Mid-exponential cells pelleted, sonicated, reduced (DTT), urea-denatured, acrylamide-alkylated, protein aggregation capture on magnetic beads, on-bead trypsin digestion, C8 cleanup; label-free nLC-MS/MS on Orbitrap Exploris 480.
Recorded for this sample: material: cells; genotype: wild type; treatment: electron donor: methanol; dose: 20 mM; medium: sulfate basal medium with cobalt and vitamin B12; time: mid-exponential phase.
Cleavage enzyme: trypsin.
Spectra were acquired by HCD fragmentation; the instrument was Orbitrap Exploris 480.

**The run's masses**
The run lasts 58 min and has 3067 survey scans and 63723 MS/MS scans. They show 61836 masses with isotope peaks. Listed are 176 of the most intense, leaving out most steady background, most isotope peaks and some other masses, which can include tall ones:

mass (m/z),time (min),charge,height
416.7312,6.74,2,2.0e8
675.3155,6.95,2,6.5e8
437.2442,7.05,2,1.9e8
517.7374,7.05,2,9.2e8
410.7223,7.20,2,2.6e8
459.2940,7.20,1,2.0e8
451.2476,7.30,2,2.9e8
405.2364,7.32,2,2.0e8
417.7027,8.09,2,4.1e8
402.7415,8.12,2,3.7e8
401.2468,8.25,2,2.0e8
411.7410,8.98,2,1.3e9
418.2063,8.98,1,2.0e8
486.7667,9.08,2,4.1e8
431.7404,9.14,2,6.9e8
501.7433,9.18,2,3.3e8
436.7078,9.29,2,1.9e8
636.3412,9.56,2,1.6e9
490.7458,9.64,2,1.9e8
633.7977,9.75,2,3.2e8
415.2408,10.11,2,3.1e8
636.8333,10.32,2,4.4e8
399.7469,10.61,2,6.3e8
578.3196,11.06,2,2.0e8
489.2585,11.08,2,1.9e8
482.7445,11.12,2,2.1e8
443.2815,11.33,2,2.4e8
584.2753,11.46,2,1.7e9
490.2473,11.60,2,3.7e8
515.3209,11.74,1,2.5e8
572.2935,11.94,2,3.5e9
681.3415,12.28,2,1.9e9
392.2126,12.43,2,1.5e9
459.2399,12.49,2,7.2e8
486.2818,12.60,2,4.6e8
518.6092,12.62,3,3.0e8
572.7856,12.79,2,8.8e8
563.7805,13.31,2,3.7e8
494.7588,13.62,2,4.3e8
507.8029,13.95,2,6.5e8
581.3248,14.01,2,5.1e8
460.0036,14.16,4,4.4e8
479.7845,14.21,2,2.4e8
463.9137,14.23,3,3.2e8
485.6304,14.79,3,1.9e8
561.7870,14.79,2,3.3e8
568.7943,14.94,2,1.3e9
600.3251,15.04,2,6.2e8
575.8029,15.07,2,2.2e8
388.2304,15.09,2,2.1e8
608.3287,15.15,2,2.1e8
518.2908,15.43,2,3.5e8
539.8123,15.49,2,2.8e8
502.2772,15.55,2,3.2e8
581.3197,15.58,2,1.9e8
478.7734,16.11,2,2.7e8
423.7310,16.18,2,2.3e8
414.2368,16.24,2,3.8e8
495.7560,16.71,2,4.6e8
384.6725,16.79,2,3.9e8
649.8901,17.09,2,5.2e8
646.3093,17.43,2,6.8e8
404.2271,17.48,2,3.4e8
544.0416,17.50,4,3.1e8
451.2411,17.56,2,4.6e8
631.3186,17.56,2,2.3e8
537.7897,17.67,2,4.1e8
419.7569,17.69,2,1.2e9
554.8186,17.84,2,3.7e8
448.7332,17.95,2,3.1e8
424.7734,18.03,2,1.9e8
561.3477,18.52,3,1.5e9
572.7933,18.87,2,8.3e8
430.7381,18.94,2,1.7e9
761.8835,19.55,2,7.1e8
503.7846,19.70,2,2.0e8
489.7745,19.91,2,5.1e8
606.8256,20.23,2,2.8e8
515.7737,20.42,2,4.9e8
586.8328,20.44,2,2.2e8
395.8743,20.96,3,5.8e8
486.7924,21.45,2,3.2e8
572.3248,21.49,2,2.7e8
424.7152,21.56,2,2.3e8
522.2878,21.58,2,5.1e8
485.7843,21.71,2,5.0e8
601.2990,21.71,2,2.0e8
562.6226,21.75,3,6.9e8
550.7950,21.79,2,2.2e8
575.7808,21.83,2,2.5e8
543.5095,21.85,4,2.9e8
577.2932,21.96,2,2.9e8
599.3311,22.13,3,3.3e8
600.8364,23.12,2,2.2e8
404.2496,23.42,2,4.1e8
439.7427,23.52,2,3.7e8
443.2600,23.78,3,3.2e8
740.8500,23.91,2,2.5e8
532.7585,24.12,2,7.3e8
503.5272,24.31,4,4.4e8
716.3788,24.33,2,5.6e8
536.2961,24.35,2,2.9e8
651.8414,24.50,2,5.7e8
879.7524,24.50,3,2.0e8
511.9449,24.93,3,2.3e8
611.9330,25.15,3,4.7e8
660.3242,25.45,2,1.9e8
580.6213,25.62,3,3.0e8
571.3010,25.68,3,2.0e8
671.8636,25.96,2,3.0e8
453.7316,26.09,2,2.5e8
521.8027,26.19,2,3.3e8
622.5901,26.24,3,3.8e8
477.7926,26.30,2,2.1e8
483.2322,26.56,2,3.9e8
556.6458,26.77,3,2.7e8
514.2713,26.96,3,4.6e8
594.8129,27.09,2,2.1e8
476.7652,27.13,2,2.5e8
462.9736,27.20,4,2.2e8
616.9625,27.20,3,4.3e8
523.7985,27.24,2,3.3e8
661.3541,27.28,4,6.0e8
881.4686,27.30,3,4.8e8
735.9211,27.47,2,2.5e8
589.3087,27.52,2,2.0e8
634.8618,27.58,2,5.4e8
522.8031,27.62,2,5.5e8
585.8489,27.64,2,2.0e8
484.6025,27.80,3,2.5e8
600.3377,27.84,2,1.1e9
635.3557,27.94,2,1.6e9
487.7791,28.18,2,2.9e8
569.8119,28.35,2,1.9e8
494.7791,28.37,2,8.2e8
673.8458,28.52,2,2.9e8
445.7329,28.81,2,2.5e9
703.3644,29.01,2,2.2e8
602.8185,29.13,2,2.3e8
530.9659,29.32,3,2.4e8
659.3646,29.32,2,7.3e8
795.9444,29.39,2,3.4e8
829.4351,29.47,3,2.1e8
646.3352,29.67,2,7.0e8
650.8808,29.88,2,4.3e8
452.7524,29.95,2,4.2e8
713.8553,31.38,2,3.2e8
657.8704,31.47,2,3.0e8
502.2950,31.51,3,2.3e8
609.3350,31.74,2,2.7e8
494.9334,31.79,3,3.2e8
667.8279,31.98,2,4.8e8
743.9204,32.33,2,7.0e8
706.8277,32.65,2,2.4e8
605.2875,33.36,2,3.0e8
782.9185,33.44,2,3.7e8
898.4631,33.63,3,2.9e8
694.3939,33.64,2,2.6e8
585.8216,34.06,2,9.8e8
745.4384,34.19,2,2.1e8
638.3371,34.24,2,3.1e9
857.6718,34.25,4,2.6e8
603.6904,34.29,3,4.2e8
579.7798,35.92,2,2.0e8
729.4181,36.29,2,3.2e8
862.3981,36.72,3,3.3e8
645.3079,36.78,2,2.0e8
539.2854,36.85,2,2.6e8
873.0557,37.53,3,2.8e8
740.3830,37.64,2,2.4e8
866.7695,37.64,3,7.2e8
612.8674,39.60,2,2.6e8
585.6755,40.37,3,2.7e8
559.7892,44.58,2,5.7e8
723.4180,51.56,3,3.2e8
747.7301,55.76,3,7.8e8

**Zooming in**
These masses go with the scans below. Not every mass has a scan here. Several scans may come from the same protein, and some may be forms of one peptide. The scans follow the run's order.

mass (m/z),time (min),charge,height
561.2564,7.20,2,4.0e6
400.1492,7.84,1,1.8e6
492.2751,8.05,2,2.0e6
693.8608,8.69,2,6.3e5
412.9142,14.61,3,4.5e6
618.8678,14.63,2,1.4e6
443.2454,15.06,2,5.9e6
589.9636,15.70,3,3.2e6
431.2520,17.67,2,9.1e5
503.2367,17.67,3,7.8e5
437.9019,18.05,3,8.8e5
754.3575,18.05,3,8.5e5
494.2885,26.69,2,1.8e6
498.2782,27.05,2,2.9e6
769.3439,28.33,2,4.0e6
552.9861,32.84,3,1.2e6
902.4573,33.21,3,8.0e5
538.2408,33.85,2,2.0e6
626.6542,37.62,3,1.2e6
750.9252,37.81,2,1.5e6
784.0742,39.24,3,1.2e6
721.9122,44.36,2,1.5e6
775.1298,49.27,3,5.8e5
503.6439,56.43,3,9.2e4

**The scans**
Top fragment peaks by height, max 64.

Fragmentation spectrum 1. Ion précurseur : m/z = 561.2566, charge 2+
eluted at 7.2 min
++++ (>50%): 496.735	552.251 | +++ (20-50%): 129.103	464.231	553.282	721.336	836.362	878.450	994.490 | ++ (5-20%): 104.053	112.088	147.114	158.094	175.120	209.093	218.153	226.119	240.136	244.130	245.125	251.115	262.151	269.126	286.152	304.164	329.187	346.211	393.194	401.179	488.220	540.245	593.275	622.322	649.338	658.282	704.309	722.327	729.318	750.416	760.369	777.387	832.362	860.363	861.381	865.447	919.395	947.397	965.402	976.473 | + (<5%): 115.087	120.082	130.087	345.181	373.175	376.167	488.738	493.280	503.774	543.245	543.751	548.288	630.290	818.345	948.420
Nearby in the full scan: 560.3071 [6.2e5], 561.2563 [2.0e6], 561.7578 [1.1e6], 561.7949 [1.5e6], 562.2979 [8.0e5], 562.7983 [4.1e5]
Annotated peaks:
175.120 → y1
262.151 → y2
393.194 → y3
464.231 → y4
593.275 → y5
721.336 → y6
836.362 → y7
496.735 → y8++
286.152 → b2
401.179 → b3
658.282 → b5
729.318 → b6
860.363 → b7
947.397 → b8
158.094 → y1-NH3
245.125 → y2-NH3
376.167 → y3-NH3
704.309 → y6-NH3
818.345 → y7-H2O
488.220 → y8-NH3++
269.126 → b2-NH3
630.290 → a5
832.362 → a7
919.395 → a8
552.251 → precursor-H2O++
104.053 → imm M
112.088 → imm R-NH3
Proposed sequence: ERDQEAMSR 0.99
Source protein: Flagellar motor switch protein FliN (fliN, A0A4P6HRB1, Solidesulfovibrio carbinolicus)
Probable co-eluting peptide: KEDKEFQAK (2+), giving y1 147.114, y2 218.153, y3 346.211, b3 373.175, y4 493.280, y5 622.322, y6 750.416, b6 777.387, y7 865.447, b8 976.473, y8 994.490

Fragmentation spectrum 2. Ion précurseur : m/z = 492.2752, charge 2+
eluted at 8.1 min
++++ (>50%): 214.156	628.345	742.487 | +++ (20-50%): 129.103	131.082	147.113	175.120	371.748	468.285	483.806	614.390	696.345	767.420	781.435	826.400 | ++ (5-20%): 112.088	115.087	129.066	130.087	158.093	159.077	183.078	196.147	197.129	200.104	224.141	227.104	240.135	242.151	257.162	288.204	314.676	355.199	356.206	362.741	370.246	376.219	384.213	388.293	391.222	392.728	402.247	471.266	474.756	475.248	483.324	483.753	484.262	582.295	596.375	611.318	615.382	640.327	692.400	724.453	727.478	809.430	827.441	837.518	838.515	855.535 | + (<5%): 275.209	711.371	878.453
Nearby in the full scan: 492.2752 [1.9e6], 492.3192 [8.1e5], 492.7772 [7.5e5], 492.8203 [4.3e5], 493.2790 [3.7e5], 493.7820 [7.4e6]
Annotated peaks:
175.120 → y1
288.204 → y2
402.247 → y3
628.345 → y5
314.676 → y5++
392.728 → y6++
200.104 → b2
356.206 → b3
696.345 → b6
809.430 → b7
158.093 → y1-NH3
611.318 → y5-NH3
767.420 → y6-NH3
384.213 → y6-NH3++
183.078 → b2-NH3
781.435 → a7
112.088 → imm R-NH3
Proposed sequence: AQRPENIR 0.75
Source protein: Flagellar motor switch protein FliN (fliN, A0A4P6HRB1, Solidesulfovibrio carbinolicus), if the peptide is right

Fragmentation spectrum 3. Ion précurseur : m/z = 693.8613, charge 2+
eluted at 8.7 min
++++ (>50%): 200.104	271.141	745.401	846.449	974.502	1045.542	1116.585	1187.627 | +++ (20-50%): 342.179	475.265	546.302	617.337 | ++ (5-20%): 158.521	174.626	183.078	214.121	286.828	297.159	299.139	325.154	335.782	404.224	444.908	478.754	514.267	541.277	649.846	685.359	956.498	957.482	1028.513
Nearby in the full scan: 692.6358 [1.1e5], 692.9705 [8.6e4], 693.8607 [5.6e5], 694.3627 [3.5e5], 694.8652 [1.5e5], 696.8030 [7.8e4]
Annotated peaks:
404.224 → y3
475.265 → y4
546.302 → y5
617.337 → y6
745.401 → y7
846.449 → y8
974.502 → y9
1045.542 → y10
1116.585 → y11
1187.627 → y12
200.104 → b2
271.141 → b3
342.179 → b4
541.277 → b6
956.498 → y9-H2O
957.482 → y9-NH3
478.754 → y9-H2O++
1028.513 → y10-NH3
514.267 → y10-H2O++
183.078 → b2-NH3
325.154 → b4-NH3
214.121 → int AAA
Proposed sequence: AQAAAQTQAAAQTR 0.99
Source protein: Uncharacterized protein (C3Y92_17060, A0A4P6HTR4, Solidesulfovibrio carbinolicus)

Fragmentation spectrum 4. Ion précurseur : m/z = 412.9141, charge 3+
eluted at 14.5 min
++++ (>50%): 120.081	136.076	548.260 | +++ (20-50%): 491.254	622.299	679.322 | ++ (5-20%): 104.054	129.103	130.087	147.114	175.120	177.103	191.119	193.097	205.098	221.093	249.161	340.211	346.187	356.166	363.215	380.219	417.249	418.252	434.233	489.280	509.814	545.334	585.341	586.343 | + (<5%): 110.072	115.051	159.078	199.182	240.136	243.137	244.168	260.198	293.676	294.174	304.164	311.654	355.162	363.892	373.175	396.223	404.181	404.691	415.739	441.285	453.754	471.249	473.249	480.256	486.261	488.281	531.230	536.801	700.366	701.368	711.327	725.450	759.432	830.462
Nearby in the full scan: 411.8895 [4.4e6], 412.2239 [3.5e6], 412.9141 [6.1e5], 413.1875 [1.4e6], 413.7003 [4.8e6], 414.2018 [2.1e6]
Annotated peaks:
147.114 → y1
260.198 → y2
441.285 → y8++
509.814 → y9++
340.211 → y9+++
545.334 → y10++
363.892 → y10+++
453.754 → b8++
129.103 → y1-H2O
130.087 → y1-NH3
191.119 → a2
110.072 → imm H
120.081 → imm F
Proposed sequence: FAHRPPTVALK 0.99
Source protein: Fis family transcriptional regulator (C3Y92_08745, A0A4P6HQ31, Solidesulfovibrio carbinolicus)
Probable co-eluting peptide: YIEKDPALER (3+), giving y1 175.120, y2 304.164, y3 417.249, y4 488.281, y5 585.341, y6 700.366

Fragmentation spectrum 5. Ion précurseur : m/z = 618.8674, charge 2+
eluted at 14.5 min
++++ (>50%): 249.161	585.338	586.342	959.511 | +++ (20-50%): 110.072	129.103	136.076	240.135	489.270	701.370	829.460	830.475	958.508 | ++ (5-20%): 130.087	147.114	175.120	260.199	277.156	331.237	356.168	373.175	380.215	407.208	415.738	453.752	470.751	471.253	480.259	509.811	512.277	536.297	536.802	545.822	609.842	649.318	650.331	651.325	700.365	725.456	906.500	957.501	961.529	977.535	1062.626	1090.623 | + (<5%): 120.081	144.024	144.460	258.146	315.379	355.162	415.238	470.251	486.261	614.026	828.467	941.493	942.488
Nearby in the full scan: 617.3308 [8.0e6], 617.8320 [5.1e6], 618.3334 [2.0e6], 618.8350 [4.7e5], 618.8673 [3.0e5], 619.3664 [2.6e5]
The same neutral mass as scan 4, in a different charge state and at about the same time. Shared peaks include scan 4's b8++, y1, y2 and y9++.
Annotated peaks:
147.114 → y1
260.199 → y2
331.237 → y3
725.456 → y7
509.811 → y9++
356.168 → b3
512.277 → b4
906.500 → b8
453.752 → b8++
977.535 → b9
489.270 → b9++
1090.623 → b10
545.822 → b10++
129.103 → y1-H2O
130.087 → y1-NH3
959.511 → b9-H2O
480.259 → b9-H2O++
536.802 → b10-H2O++
1062.626 → a10
110.072 → imm H
120.081 → imm F
Proposed sequence: FAHRPPTVALK 0.99
Source protein: Fis family transcriptional regulator (C3Y92_08745, A0A4P6HQ31, Solidesulfovibrio carbinolicus)
Probable co-eluting peptide: YIEKDPALER (2+), giving y1 175.120, b2 277.156, y5 585.338, b5 649.318, y6 700.365, y7 828.467, y8 957.501

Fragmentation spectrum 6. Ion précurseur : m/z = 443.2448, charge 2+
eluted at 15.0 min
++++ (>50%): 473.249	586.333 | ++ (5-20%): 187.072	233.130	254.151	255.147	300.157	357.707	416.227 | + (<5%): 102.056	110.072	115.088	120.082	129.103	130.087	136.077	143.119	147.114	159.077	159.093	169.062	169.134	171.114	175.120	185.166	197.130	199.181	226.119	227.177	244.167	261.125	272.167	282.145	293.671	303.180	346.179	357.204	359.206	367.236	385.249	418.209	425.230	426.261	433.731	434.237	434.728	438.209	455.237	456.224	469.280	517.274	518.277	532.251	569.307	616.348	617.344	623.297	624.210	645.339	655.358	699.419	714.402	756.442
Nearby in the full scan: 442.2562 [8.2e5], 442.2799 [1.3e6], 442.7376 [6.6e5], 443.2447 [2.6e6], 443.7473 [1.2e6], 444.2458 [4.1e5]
Annotated peaks:
175.120 → y1
359.206 → y3
416.227 → y4
473.249 → y5
586.333 → y6
293.671 → y6++
699.419 → y7
756.442 → y8
187.072 → b2
300.157 → b3
255.147 → y2-NH3
455.237 → y5-H2O
456.224 → y5-NH3
569.307 → y6-NH3
169.062 → b2-H2O
282.145 → b3-H2O
102.056 → a1
159.077 → a2
434.237 → precursor-H2O++
434.728 → precursor-NH3++
143.119 → int GI-CO
171.114 → int GI
199.181 → int II-CO
227.177 → int II
Proposed sequence: EGIIGGSPR 0.99
Source protein: Fis family transcriptional regulator (C3Y92_08745, A0A4P6HQ31, Solidesulfovibrio carbinolicus)

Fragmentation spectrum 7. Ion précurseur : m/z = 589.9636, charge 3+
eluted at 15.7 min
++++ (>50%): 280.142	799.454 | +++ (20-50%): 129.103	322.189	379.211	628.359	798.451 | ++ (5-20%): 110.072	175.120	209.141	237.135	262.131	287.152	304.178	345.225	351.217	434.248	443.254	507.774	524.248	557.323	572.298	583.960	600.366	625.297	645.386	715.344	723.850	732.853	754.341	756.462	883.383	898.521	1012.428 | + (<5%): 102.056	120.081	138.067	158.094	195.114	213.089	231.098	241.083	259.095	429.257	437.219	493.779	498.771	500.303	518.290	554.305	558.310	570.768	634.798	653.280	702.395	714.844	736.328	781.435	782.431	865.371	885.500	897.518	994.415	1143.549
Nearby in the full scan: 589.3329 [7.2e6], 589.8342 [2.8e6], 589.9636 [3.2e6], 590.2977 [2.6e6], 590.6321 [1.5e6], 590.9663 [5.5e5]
Annotated peaks:
175.120 → y1
322.189 → y2
437.219 → y3
524.248 → y4
625.297 → y5
754.341 → y6
883.383 → y7
1012.428 → y8
570.768 → y9++
634.798 → y11++
732.853 → y13++
304.178 → b2
500.303 → b4
557.323 → b5
628.359 → b6
756.462 → b7
885.500 → b8
443.254 → b8++
507.774 → b9++
572.298 → b10++
723.850 → b13++
158.094 → y1-NH3
736.328 → y6-H2O
865.371 → y7-H2O
994.415 → y8-H2O
287.152 → b2-NH3
434.248 → b8-H2O++
498.771 → b9-H2O++
714.844 → b13-H2O++
715.344 → b13-NH3++
600.366 → a6
583.960 → precursor-H2O+++
213.089 → int ET-H2O
231.098 → int ET
241.083 → int EE-H2O
259.095 → int EE
102.056 → imm E
120.081 → imm F
Proposed sequence: FRPVGAKEEETSDFR 0.99
Source protein: Fis family transcriptional regulator (C3Y92_08745, A0A4P6HQ31, Solidesulfovibrio carbinolicus)
Probable co-eluting peptide: AAHVPLAGDAVR (2+), giving b3 280.142, y3 345.225, b4 379.211, y8 798.451, y9 897.518

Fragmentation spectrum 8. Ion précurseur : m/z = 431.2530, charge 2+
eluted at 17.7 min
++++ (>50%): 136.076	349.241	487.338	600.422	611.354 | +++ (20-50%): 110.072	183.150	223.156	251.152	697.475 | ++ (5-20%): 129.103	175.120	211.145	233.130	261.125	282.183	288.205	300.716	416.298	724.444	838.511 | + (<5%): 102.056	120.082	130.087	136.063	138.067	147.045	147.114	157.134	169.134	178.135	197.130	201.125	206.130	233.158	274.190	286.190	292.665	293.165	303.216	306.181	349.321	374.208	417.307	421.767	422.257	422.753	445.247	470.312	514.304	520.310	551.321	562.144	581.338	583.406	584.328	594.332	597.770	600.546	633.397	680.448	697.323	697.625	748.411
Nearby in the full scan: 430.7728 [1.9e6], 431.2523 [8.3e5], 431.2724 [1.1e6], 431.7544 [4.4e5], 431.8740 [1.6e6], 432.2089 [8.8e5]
Annotated peaks:
175.120 → y1
288.205 → y2
514.304 → y4
611.354 → y5
306.181 → y5++
724.444 → y6
251.152 → b2
594.332 → y5-NH3
223.156 → a2
102.056 → imm E
110.072 → imm H
Proposed sequence: HLPPEIR 0.99
Source protein: Fis family transcriptional regulator (C3Y92_08745, A0A4P6HQ31, Solidesulfovibrio carbinolicus)

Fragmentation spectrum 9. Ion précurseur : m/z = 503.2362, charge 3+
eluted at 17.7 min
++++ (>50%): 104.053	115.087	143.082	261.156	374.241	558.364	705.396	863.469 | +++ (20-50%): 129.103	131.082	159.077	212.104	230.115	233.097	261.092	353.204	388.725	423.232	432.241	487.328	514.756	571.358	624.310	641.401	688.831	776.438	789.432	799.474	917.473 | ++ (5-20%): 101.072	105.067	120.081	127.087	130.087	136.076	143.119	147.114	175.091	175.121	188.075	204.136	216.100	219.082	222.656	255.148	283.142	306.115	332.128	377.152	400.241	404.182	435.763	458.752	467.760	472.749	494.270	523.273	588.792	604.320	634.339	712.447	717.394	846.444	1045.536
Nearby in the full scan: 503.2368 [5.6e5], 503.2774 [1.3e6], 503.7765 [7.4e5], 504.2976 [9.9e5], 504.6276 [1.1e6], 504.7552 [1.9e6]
Annotated peaks:
147.114 → y1
717.394 → y6
846.444 → y7
917.473 → y8
1045.536 → y9
523.273 → y9++
588.792 → y10++
624.310 → y11++
688.831 → y12++
261.092 → b2
332.128 → b3
129.103 → y1-H2O
130.087 → y1-NH3
514.756 → y9-NH3++
233.097 → a2
101.072 → imm Q
104.053 → imm M
Proposed sequence: MEAMQAELDRGEK 0.99
Source protein: Uncharacterized protein (C3Y92_04430, A0A4P6HN26, Solidesulfovibrio carbinolicus)
Probable co-eluting peptide: AASAM(+15.99)AILGGK (2+), giving b2 143.082, y2 204.136, b3 230.115, y3 261.156, y4 374.241, y5 487.328, y6 558.364, y7 705.396, y8 776.438, y9 863.469

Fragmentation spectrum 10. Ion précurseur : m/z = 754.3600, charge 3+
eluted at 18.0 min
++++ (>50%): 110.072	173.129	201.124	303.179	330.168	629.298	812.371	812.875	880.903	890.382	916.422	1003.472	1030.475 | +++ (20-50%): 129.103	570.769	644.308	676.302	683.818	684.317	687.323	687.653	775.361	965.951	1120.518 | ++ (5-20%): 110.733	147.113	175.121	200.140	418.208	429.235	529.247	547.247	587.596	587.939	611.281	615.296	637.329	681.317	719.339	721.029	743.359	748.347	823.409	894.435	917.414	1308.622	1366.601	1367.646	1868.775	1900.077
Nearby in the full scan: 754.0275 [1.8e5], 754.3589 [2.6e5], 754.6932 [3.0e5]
Annotated peaks:
175.121 → y1
303.179 → y3
418.208 → y4
547.247 → y5
676.302 → y6
775.361 → y7
890.382 → y8
1003.472 → y9
570.769 → y10++
683.818 → y12++
719.339 → y13++
812.371 → y15++
880.903 → y16++
916.422 → y17++
965.951 → y18++
644.308 → y18+++
1030.475 → y19++
687.323 → y19+++
201.124 → b2
330.168 → b3
429.235 → b4
637.329 → b6
823.409 → b8
894.435 → b9
1120.518 → b11
629.298 → b12++
743.359 → b14++
173.129 → a2
748.347 → precursor-NH3+++
110.072 → imm H
684.317 → y12++ isotope
687.653 → y19+++ isotope
812.875 → y15++ isotope
Proposed sequence: TVEVAHGEAPEHLDVEEDGAR at M+1 0.99
Source protein: RlmI/RlmK family 23S rRNA methyltransferase (C3Y92_00465, A0A4V0YQC2, Solidesulfovibrio carbinolicus)

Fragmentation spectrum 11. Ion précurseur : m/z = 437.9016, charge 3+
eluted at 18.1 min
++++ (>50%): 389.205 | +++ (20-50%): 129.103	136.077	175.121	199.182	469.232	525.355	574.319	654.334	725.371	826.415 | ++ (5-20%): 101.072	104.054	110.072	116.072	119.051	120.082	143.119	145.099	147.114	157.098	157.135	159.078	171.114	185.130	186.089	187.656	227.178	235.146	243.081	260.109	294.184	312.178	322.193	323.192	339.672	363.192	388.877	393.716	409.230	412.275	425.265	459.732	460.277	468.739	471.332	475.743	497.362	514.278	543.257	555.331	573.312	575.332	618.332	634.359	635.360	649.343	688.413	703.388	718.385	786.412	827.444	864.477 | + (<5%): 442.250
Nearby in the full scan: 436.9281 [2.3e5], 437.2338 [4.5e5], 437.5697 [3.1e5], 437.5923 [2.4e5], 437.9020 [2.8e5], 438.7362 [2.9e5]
Annotated peaks:
175.121 → y1
312.178 → y2
425.265 → y3
654.334 → y6
725.371 → y7
363.192 → y7++
826.415 → y8
543.257 → y10++
227.178 → b2
468.739 → y9-H2O++
469.232 → y9-NH3++
199.182 → a2
186.089 → int AGG
101.072 → imm Q
104.054 → imm M
110.072 → imm H
Proposed sequence: LLMQTAGGDIHR 0.99
Source protein: Fis family transcriptional regulator (C3Y92_08745, A0A4P6HQ31, Solidesulfovibrio carbinolicus)

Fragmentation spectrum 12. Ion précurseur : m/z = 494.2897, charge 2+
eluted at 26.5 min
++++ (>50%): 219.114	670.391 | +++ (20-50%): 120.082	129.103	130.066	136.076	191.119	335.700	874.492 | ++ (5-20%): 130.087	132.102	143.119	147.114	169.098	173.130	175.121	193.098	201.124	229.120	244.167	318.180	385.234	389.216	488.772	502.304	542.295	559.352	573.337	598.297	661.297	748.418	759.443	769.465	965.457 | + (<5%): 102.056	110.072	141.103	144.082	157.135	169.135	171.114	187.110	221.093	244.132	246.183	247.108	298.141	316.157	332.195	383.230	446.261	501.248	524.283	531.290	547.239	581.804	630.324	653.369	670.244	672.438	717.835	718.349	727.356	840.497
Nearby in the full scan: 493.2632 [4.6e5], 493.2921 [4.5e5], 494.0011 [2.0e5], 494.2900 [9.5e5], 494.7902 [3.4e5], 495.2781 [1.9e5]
Annotated peaks:
147.114 → y1
332.195 → y3
389.216 → y4
502.304 → y5
573.337 → y6
670.391 → y7
335.700 → y7++
769.465 → y8
385.234 → y8++
840.497 → y9
219.114 → b2
318.180 → b3
129.103 → y1-H2O
130.087 → y1-NH3
653.369 → y7-NH3
191.119 → a2
141.103 → int PA-CO
143.119 → int AV-CO
169.098 → int PA
171.114 → int AV
524.283 → int PALGGQ
120.082 → imm F
Proposed sequence: FAVPALGGQK 0.99
Source protein: RlmI/RlmK family 23S rRNA methyltransferase (C3Y92_00465, A0A4V0YQC2, Solidesulfovibrio carbinolicus)

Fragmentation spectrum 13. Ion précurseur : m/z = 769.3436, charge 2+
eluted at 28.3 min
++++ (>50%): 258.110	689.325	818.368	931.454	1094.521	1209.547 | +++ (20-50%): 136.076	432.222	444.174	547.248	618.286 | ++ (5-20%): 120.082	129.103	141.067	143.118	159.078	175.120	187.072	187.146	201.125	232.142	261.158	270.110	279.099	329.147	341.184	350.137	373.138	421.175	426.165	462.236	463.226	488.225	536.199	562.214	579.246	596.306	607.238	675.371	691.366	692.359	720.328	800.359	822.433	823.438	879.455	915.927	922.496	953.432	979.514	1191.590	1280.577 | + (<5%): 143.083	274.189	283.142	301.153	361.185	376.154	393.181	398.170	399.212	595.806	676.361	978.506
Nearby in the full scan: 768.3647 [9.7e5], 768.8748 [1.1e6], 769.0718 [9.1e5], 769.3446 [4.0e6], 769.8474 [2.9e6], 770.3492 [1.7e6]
Annotated peaks:
175.120 → y1
232.142 → y2
361.185 → y3
432.222 → y4
547.248 → y5
618.286 → y6
689.325 → y7
818.368 → y8
931.454 → y9
1094.521 → y10
1209.547 → y11
1280.577 → y12
187.072 → b2
258.110 → b3
329.147 → b4
444.174 → b5
607.238 → b6
720.328 → b7
800.359 → y8-H2O
426.165 → b5-H2O
159.078 → a2
301.153 → a4
579.246 → a6
143.083 → int AA
279.099 → int DY
350.137 → int ADY
373.138 → int DAAD
421.175 → int AADY
136.076 → imm Y
Proposed sequence: ADAADYLEAADAEGR 0.99
Source protein: RlmI/RlmK family 23S rRNA methyltransferase (C3Y92_00465, A0A4V0YQC2, Solidesulfovibrio carbinolicus)

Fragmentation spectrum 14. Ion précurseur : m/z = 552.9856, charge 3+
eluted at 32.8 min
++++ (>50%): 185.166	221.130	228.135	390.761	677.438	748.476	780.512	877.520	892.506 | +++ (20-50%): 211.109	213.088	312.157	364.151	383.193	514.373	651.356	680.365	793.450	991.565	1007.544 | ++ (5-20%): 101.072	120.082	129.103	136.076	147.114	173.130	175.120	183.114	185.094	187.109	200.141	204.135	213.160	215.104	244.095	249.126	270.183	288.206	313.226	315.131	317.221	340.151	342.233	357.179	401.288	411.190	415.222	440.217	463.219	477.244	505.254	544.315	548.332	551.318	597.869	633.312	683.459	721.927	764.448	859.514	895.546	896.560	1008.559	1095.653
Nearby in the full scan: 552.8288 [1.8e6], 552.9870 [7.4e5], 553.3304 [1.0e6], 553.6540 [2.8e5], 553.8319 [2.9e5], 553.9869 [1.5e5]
Annotated peaks:
175.120 → y1
683.459 → y6
342.233 → y6++
780.512 → y7
390.761 → y7++
895.546 → y8
1095.653 → y10
548.332 → y10++
597.869 → y11++
249.126 → b2
364.151 → b3
463.219 → b4
877.520 → y8-H2O
221.130 → a2
415.222 → int VSLD
120.082 → imm F
Proposed sequence: TFDVVSLDPPALVKR 0.99
Source protein: RlmI/RlmK family 23S rRNA methyltransferase (C3Y92_00465, A0A4V0YQC2, Solidesulfovibrio carbinolicus)
Probable co-eluting peptide: LNEAYLLLR (2+), giving b2 228.135, y2 288.206, b3 357.179, y3 401.288, y4 514.373, y5 677.438, y6 748.476, y8 991.565

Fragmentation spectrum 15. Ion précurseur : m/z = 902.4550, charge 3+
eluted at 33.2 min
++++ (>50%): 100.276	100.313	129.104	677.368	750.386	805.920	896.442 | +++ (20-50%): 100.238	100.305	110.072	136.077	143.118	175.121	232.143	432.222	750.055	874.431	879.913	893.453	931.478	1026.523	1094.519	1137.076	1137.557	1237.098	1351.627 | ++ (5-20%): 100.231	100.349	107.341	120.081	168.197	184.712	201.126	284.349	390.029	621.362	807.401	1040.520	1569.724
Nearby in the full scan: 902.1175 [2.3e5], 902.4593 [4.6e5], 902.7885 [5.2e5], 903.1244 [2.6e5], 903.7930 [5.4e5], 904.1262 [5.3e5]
Annotated peaks:
175.121 → y1
232.143 → y2
432.222 → y4
1094.519 → y10
1351.627 → y13
677.368 → b13++
805.920 → b16++
1137.076 → b22++
1237.098 → b24++
896.442 → precursor-NH3+++
136.077 → imm Y
Proposed sequence: NGVADRVTVVRADAADYLEAADAEGR at M+1 0.60
Source protein: RlmI/RlmK family 23S rRNA methyltransferase (C3Y92_00465, A0A4V0YQC2, Solidesulfovibrio carbinolicus), if the peptide is right

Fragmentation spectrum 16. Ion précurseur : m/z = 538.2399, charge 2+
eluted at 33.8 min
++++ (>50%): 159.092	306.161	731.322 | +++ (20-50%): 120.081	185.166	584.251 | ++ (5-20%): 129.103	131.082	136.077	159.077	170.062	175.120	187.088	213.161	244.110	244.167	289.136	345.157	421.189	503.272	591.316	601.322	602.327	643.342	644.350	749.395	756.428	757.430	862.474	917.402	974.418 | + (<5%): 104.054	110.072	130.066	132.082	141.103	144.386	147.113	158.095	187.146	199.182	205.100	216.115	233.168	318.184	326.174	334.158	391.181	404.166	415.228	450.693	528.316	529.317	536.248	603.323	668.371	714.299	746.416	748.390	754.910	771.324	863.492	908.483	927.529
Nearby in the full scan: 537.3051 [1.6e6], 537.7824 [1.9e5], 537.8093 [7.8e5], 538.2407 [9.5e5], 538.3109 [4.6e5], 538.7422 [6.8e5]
Annotated peaks:
175.120 → y1
306.161 → y2
421.189 → y3
584.251 → y4
731.322 → y5
917.402 → y6
974.418 → y7
159.077 → b2
345.157 → b3
158.095 → y1-NH3
289.136 → y2-NH3
404.166 → y3-NH3
714.299 → y5-NH3
450.693 → y6-NH3++
131.082 → a2
216.115 → int GW-CO
244.110 → int GW
334.158 → int WF
391.181 → int GWF
104.054 → imm M
120.081 → imm F
136.077 → imm Y
159.092 → imm W
Proposed sequence: TGWFYDMR 0.99
Source protein: RlmI/RlmK family 23S rRNA methyltransferase (C3Y92_00465, A0A4V0YQC2, Solidesulfovibrio carbinolicus)

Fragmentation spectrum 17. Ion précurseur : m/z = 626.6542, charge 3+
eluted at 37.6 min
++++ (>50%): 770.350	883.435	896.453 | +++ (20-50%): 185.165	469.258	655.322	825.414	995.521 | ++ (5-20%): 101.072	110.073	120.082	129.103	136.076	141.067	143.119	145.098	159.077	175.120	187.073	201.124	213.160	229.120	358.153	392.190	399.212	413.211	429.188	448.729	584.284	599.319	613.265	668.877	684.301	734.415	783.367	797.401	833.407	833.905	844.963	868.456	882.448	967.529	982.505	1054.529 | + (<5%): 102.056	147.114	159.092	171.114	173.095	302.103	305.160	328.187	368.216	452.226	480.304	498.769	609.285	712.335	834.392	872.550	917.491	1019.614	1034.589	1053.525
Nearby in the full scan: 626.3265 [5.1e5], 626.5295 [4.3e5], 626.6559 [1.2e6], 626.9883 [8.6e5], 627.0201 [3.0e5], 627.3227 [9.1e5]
Annotated peaks:
175.120 → y1
469.258 → y3
584.284 → y4
655.322 → y5
770.350 → y6
883.435 → y7
982.505 → y8
833.407 → y14++
213.160 → b2
328.187 → b3
599.319 → b5
825.414 → b7
413.211 → b7++
896.453 → b8
448.729 → b8++
995.521 → b9
305.160 → y2-NH3
452.226 → y3-NH3
185.165 → a2
868.456 → a8
967.529 → a9
143.119 → int AV-CO
159.077 → int DA-CO
171.114 → int AV
187.073 → int DA
201.124 → int LD-CO
229.120 → int LD
302.103 → int DAD
102.056 → imm E
120.082 → imm F
833.905 → y14++ isotope
Proposed sequence: LVDRDPEAVLDADFFR 0.99
Source protein: RlmI/RlmK family 23S rRNA methyltransferase (C3Y92_00465, A0A4V0YQC2, Solidesulfovibrio carbinolicus)

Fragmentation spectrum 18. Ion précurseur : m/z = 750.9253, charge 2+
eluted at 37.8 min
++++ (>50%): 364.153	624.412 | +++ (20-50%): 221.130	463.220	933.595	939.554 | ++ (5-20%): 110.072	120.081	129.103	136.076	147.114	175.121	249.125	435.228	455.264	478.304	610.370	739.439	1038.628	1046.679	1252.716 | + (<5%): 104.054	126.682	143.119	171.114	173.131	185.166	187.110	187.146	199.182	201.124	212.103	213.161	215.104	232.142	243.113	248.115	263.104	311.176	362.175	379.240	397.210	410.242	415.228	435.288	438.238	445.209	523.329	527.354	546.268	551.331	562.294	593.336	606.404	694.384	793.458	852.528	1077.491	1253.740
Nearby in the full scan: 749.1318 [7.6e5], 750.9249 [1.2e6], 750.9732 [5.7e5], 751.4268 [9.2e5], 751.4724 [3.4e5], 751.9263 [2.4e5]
Against scan 14, the neutral mass is about 156.10 Da lighter. Recurring here: that scan's b2, b3 and b4. Shifted by that mass: scan 14's y6 to 527.354 (y5 here), y7 to 624.412 (y6 here), y8 to 739.439 (y7 here), y10 to 939.554 (y9 here).
Annotated peaks:
147.114 → y1
527.354 → y5
624.412 → y6
739.439 → y7
852.528 → y8
939.554 → y9
1038.628 → y10
1252.716 → y12
249.125 → b2
364.153 → b3
463.220 → b4
562.294 → b5
129.103 → y1-H2O
445.209 → b4-H2O
221.130 → a2
435.228 → a4
173.131 → int SL-CO
185.166 → int LV-CO
187.110 → int VS
201.124 → int SL
213.161 → int LV
215.104 → int DV
263.104 → int FD
362.175 → int FDV
478.304 → int PPALV
120.081 → imm F
Proposed sequence: TFDVVSLDPPALVK 0.99
Source protein: RlmI/RlmK family 23S rRNA methyltransferase (C3Y92_00465, A0A4V0YQC2, Solidesulfovibrio carbinolicus)

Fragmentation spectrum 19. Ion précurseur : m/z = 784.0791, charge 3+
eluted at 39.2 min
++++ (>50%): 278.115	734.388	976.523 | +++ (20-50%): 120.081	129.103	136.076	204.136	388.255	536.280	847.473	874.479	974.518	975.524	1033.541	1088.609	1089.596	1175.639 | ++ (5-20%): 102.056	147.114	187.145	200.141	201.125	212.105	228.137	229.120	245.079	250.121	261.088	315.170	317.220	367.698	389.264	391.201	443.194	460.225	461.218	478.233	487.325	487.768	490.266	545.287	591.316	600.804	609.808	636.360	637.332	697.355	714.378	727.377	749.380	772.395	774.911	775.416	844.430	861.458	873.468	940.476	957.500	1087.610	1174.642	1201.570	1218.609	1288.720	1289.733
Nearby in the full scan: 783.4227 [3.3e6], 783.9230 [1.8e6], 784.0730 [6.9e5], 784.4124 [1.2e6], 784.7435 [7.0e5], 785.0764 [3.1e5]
Annotated peaks:
147.114 → y1
490.266 → y4
637.332 → y5
734.388 → y6
367.698 → y6++
847.473 → y7
976.523 → y8
1033.541 → y9
714.378 → b7
861.458 → b8
487.768 → b9++
545.287 → b10++
1218.609 → b11
609.808 → b11++
129.103 → y1-H2O
697.355 → b7-NH3
844.430 → b8-NH3
536.280 → b10-H2O++
600.804 → b11-H2O++
315.170 → int ADK
460.225 → int PFSQ
102.056 → imm E
120.081 → imm F
Proposed sequence: QADKGTLFLDEVGELPFSQQK 0.90
Source protein: Fis family transcriptional regulator (C3Y92_08745, A0A4P6HQ31, Solidesulfovibrio carbinolicus)
Probable co-eluting peptide: YNLSLTGDDVVALGK (2+), giving y2 204.136, b2 278.115, y3 317.220, y4 388.255, b3 391.201, b4 478.233, y5 487.325, b5 591.316, y9 873.468, y10 974.518, y11 1087.610, y12 1174.642

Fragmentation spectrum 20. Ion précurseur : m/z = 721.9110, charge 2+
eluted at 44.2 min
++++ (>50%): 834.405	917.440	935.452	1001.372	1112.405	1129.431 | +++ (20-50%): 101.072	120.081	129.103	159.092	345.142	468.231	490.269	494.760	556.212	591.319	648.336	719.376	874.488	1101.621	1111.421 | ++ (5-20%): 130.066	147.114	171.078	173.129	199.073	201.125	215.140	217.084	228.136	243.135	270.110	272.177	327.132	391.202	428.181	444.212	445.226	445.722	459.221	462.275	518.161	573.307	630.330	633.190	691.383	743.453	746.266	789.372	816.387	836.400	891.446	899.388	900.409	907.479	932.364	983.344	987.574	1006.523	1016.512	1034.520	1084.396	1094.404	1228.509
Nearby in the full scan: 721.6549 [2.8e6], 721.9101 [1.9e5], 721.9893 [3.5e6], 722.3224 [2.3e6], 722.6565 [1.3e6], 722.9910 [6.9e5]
Annotated peaks:
743.453 → y6
874.488 → y7
987.574 → y8
1101.621 → y9
243.135 → b2
215.140 → a2
Proposed sequence: ELVNLMENIIVR 0.90
Source protein: Fis family transcriptional regulator (C3Y92_08745, A0A4P6HQ31, Solidesulfovibrio carbinolicus)

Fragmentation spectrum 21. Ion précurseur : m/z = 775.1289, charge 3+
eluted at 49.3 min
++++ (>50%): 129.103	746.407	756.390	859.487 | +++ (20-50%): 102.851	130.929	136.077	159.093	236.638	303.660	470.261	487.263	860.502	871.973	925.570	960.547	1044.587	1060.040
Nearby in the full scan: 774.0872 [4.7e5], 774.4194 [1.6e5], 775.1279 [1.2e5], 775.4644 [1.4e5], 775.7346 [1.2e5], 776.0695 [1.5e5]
Annotated peaks:
859.487 → y8
1044.587 → y10
925.570 → b8
129.103 → y1-H2O
470.261 → int LINE
Proposed sequence: TKLLINELLQLGQGSVIELNK 0.60
Source protein: Flagellar motor switch protein FliN (fliN, A0A4P6HRB1, Solidesulfovibrio carbinolicus), if the peptide is right

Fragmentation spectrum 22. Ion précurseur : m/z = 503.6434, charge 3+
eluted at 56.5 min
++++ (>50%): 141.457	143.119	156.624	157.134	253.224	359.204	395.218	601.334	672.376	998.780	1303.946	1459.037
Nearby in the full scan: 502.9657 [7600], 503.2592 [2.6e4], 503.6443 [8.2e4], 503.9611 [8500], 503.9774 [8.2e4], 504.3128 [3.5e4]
Annotated peaks:
359.204 → y3
601.334 → y5
672.376 → y6
157.134 → a2
Proposed sequence: ALILEALLAELSPR 0.60
Source protein: RlmI/RlmK family 23S rRNA methyltransferase (C3Y92_00465, A0A4V0YQC2, Solidesulfovibrio carbinolicus), if the peptide is right

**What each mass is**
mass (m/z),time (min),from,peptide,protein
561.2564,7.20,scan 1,ERDQEAMSR,fliN
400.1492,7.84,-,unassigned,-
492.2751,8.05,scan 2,AQRPENIR (uncertain),"fliN, if the peptide is right"
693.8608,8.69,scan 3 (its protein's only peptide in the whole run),AQAAAQTQAAAQTR,Uncharacterized protein (A0A4P6HTR4) (rests on one peptide)
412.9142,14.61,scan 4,FAHRPPTVALK,Fis family transcriptional regulator (A0A4P6HQ31)
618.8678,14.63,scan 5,FAHRPPTVALK,Fis family transcriptional regulator (A0A4P6HQ31)
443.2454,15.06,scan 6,EGIIGGSPR,Fis family transcriptional regulator (A0A4P6HQ31)
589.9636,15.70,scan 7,FRPVGAKEEETSDFR,Fis family transcriptional regulator (A0A4P6HQ31)
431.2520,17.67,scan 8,HLPPEIR,Fis family transcriptional regulator (A0A4P6HQ31)
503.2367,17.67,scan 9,MEAMQAELDRGEK,Uncharacterized protein (A0A4P6HN26)
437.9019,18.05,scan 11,LLMQTAGGDIHR,Fis family transcriptional regulator (A0A4P6HQ31)
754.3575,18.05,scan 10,TVEVAHGEAPEHLDVEEDGAR at M+1,RlmI/RlmK family 23S rRNA methyltransferase (A0A4V0YQC2)
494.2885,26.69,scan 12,FAVPALGGQK,RlmI/RlmK family 23S rRNA methyltransferase (A0A4V0YQC2)
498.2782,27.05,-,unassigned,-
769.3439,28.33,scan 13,ADAADYLEAADAEGR,RlmI/RlmK family 23S rRNA methyltransferase (A0A4V0YQC2)
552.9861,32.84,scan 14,TFDVVSLDPPALVKR,RlmI/RlmK family 23S rRNA methyltransferase (A0A4V0YQC2)
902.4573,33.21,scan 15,NGVADRVTVVRADAADYLEAADAEGR at M+1 (uncertain),"RlmI/RlmK family 23S rRNA methyltransferase (A0A4V0YQC2), if the peptide is right"
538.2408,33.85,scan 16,TGWFYDMR,RlmI/RlmK family 23S rRNA methyltransferase (A0A4V0YQC2)
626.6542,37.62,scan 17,LVDRDPEAVLDADFFR,RlmI/RlmK family 23S rRNA methyltransferase (A0A4V0YQC2)
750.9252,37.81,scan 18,TFDVVSLDPPALVK,RlmI/RlmK family 23S rRNA methyltransferase (A0A4V0YQC2)
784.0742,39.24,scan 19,QADKGTLFLDEVGELPFSQQK,Fis family transcriptional regulator (A0A4P6HQ31)
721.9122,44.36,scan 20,ELVNLMENIIVR,Fis family transcriptional regulator (A0A4P6HQ31)
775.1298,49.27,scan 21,TKLLINELLQLGQGSVIELNK (uncertain),"fliN, if the peptide is right"
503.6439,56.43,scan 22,ALILEALLAELSPR (uncertain),"RlmI/RlmK family 23S rRNA methyltransferase (A0A4V0YQC2), if the peptide is right"

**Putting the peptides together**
- Scans 4, 5, 6, 7, 8, 11, 19 and 20: 7 peptides of Fis family transcriptional regulator (C3Y92_08745, A0A4P6HQ31, Solidesulfovibrio carbinolicus). These scans cover residues 124-134, 136-144, 228-248, 259-273, 357-368, 379-385 and 437-448 of its 473 residues.
- Scans 10, 12, 13, 14, 16, 17 and 18: 7 peptides of RlmI/RlmK family 23S rRNA methyltransferase (C3Y92_00465, A0A4V0YQC2, Solidesulfovibrio carbinolicus). These scans cover residues 69-84, 171-209 and 277-306 of its 397 residues. Scans 15 and 22 may belong here too.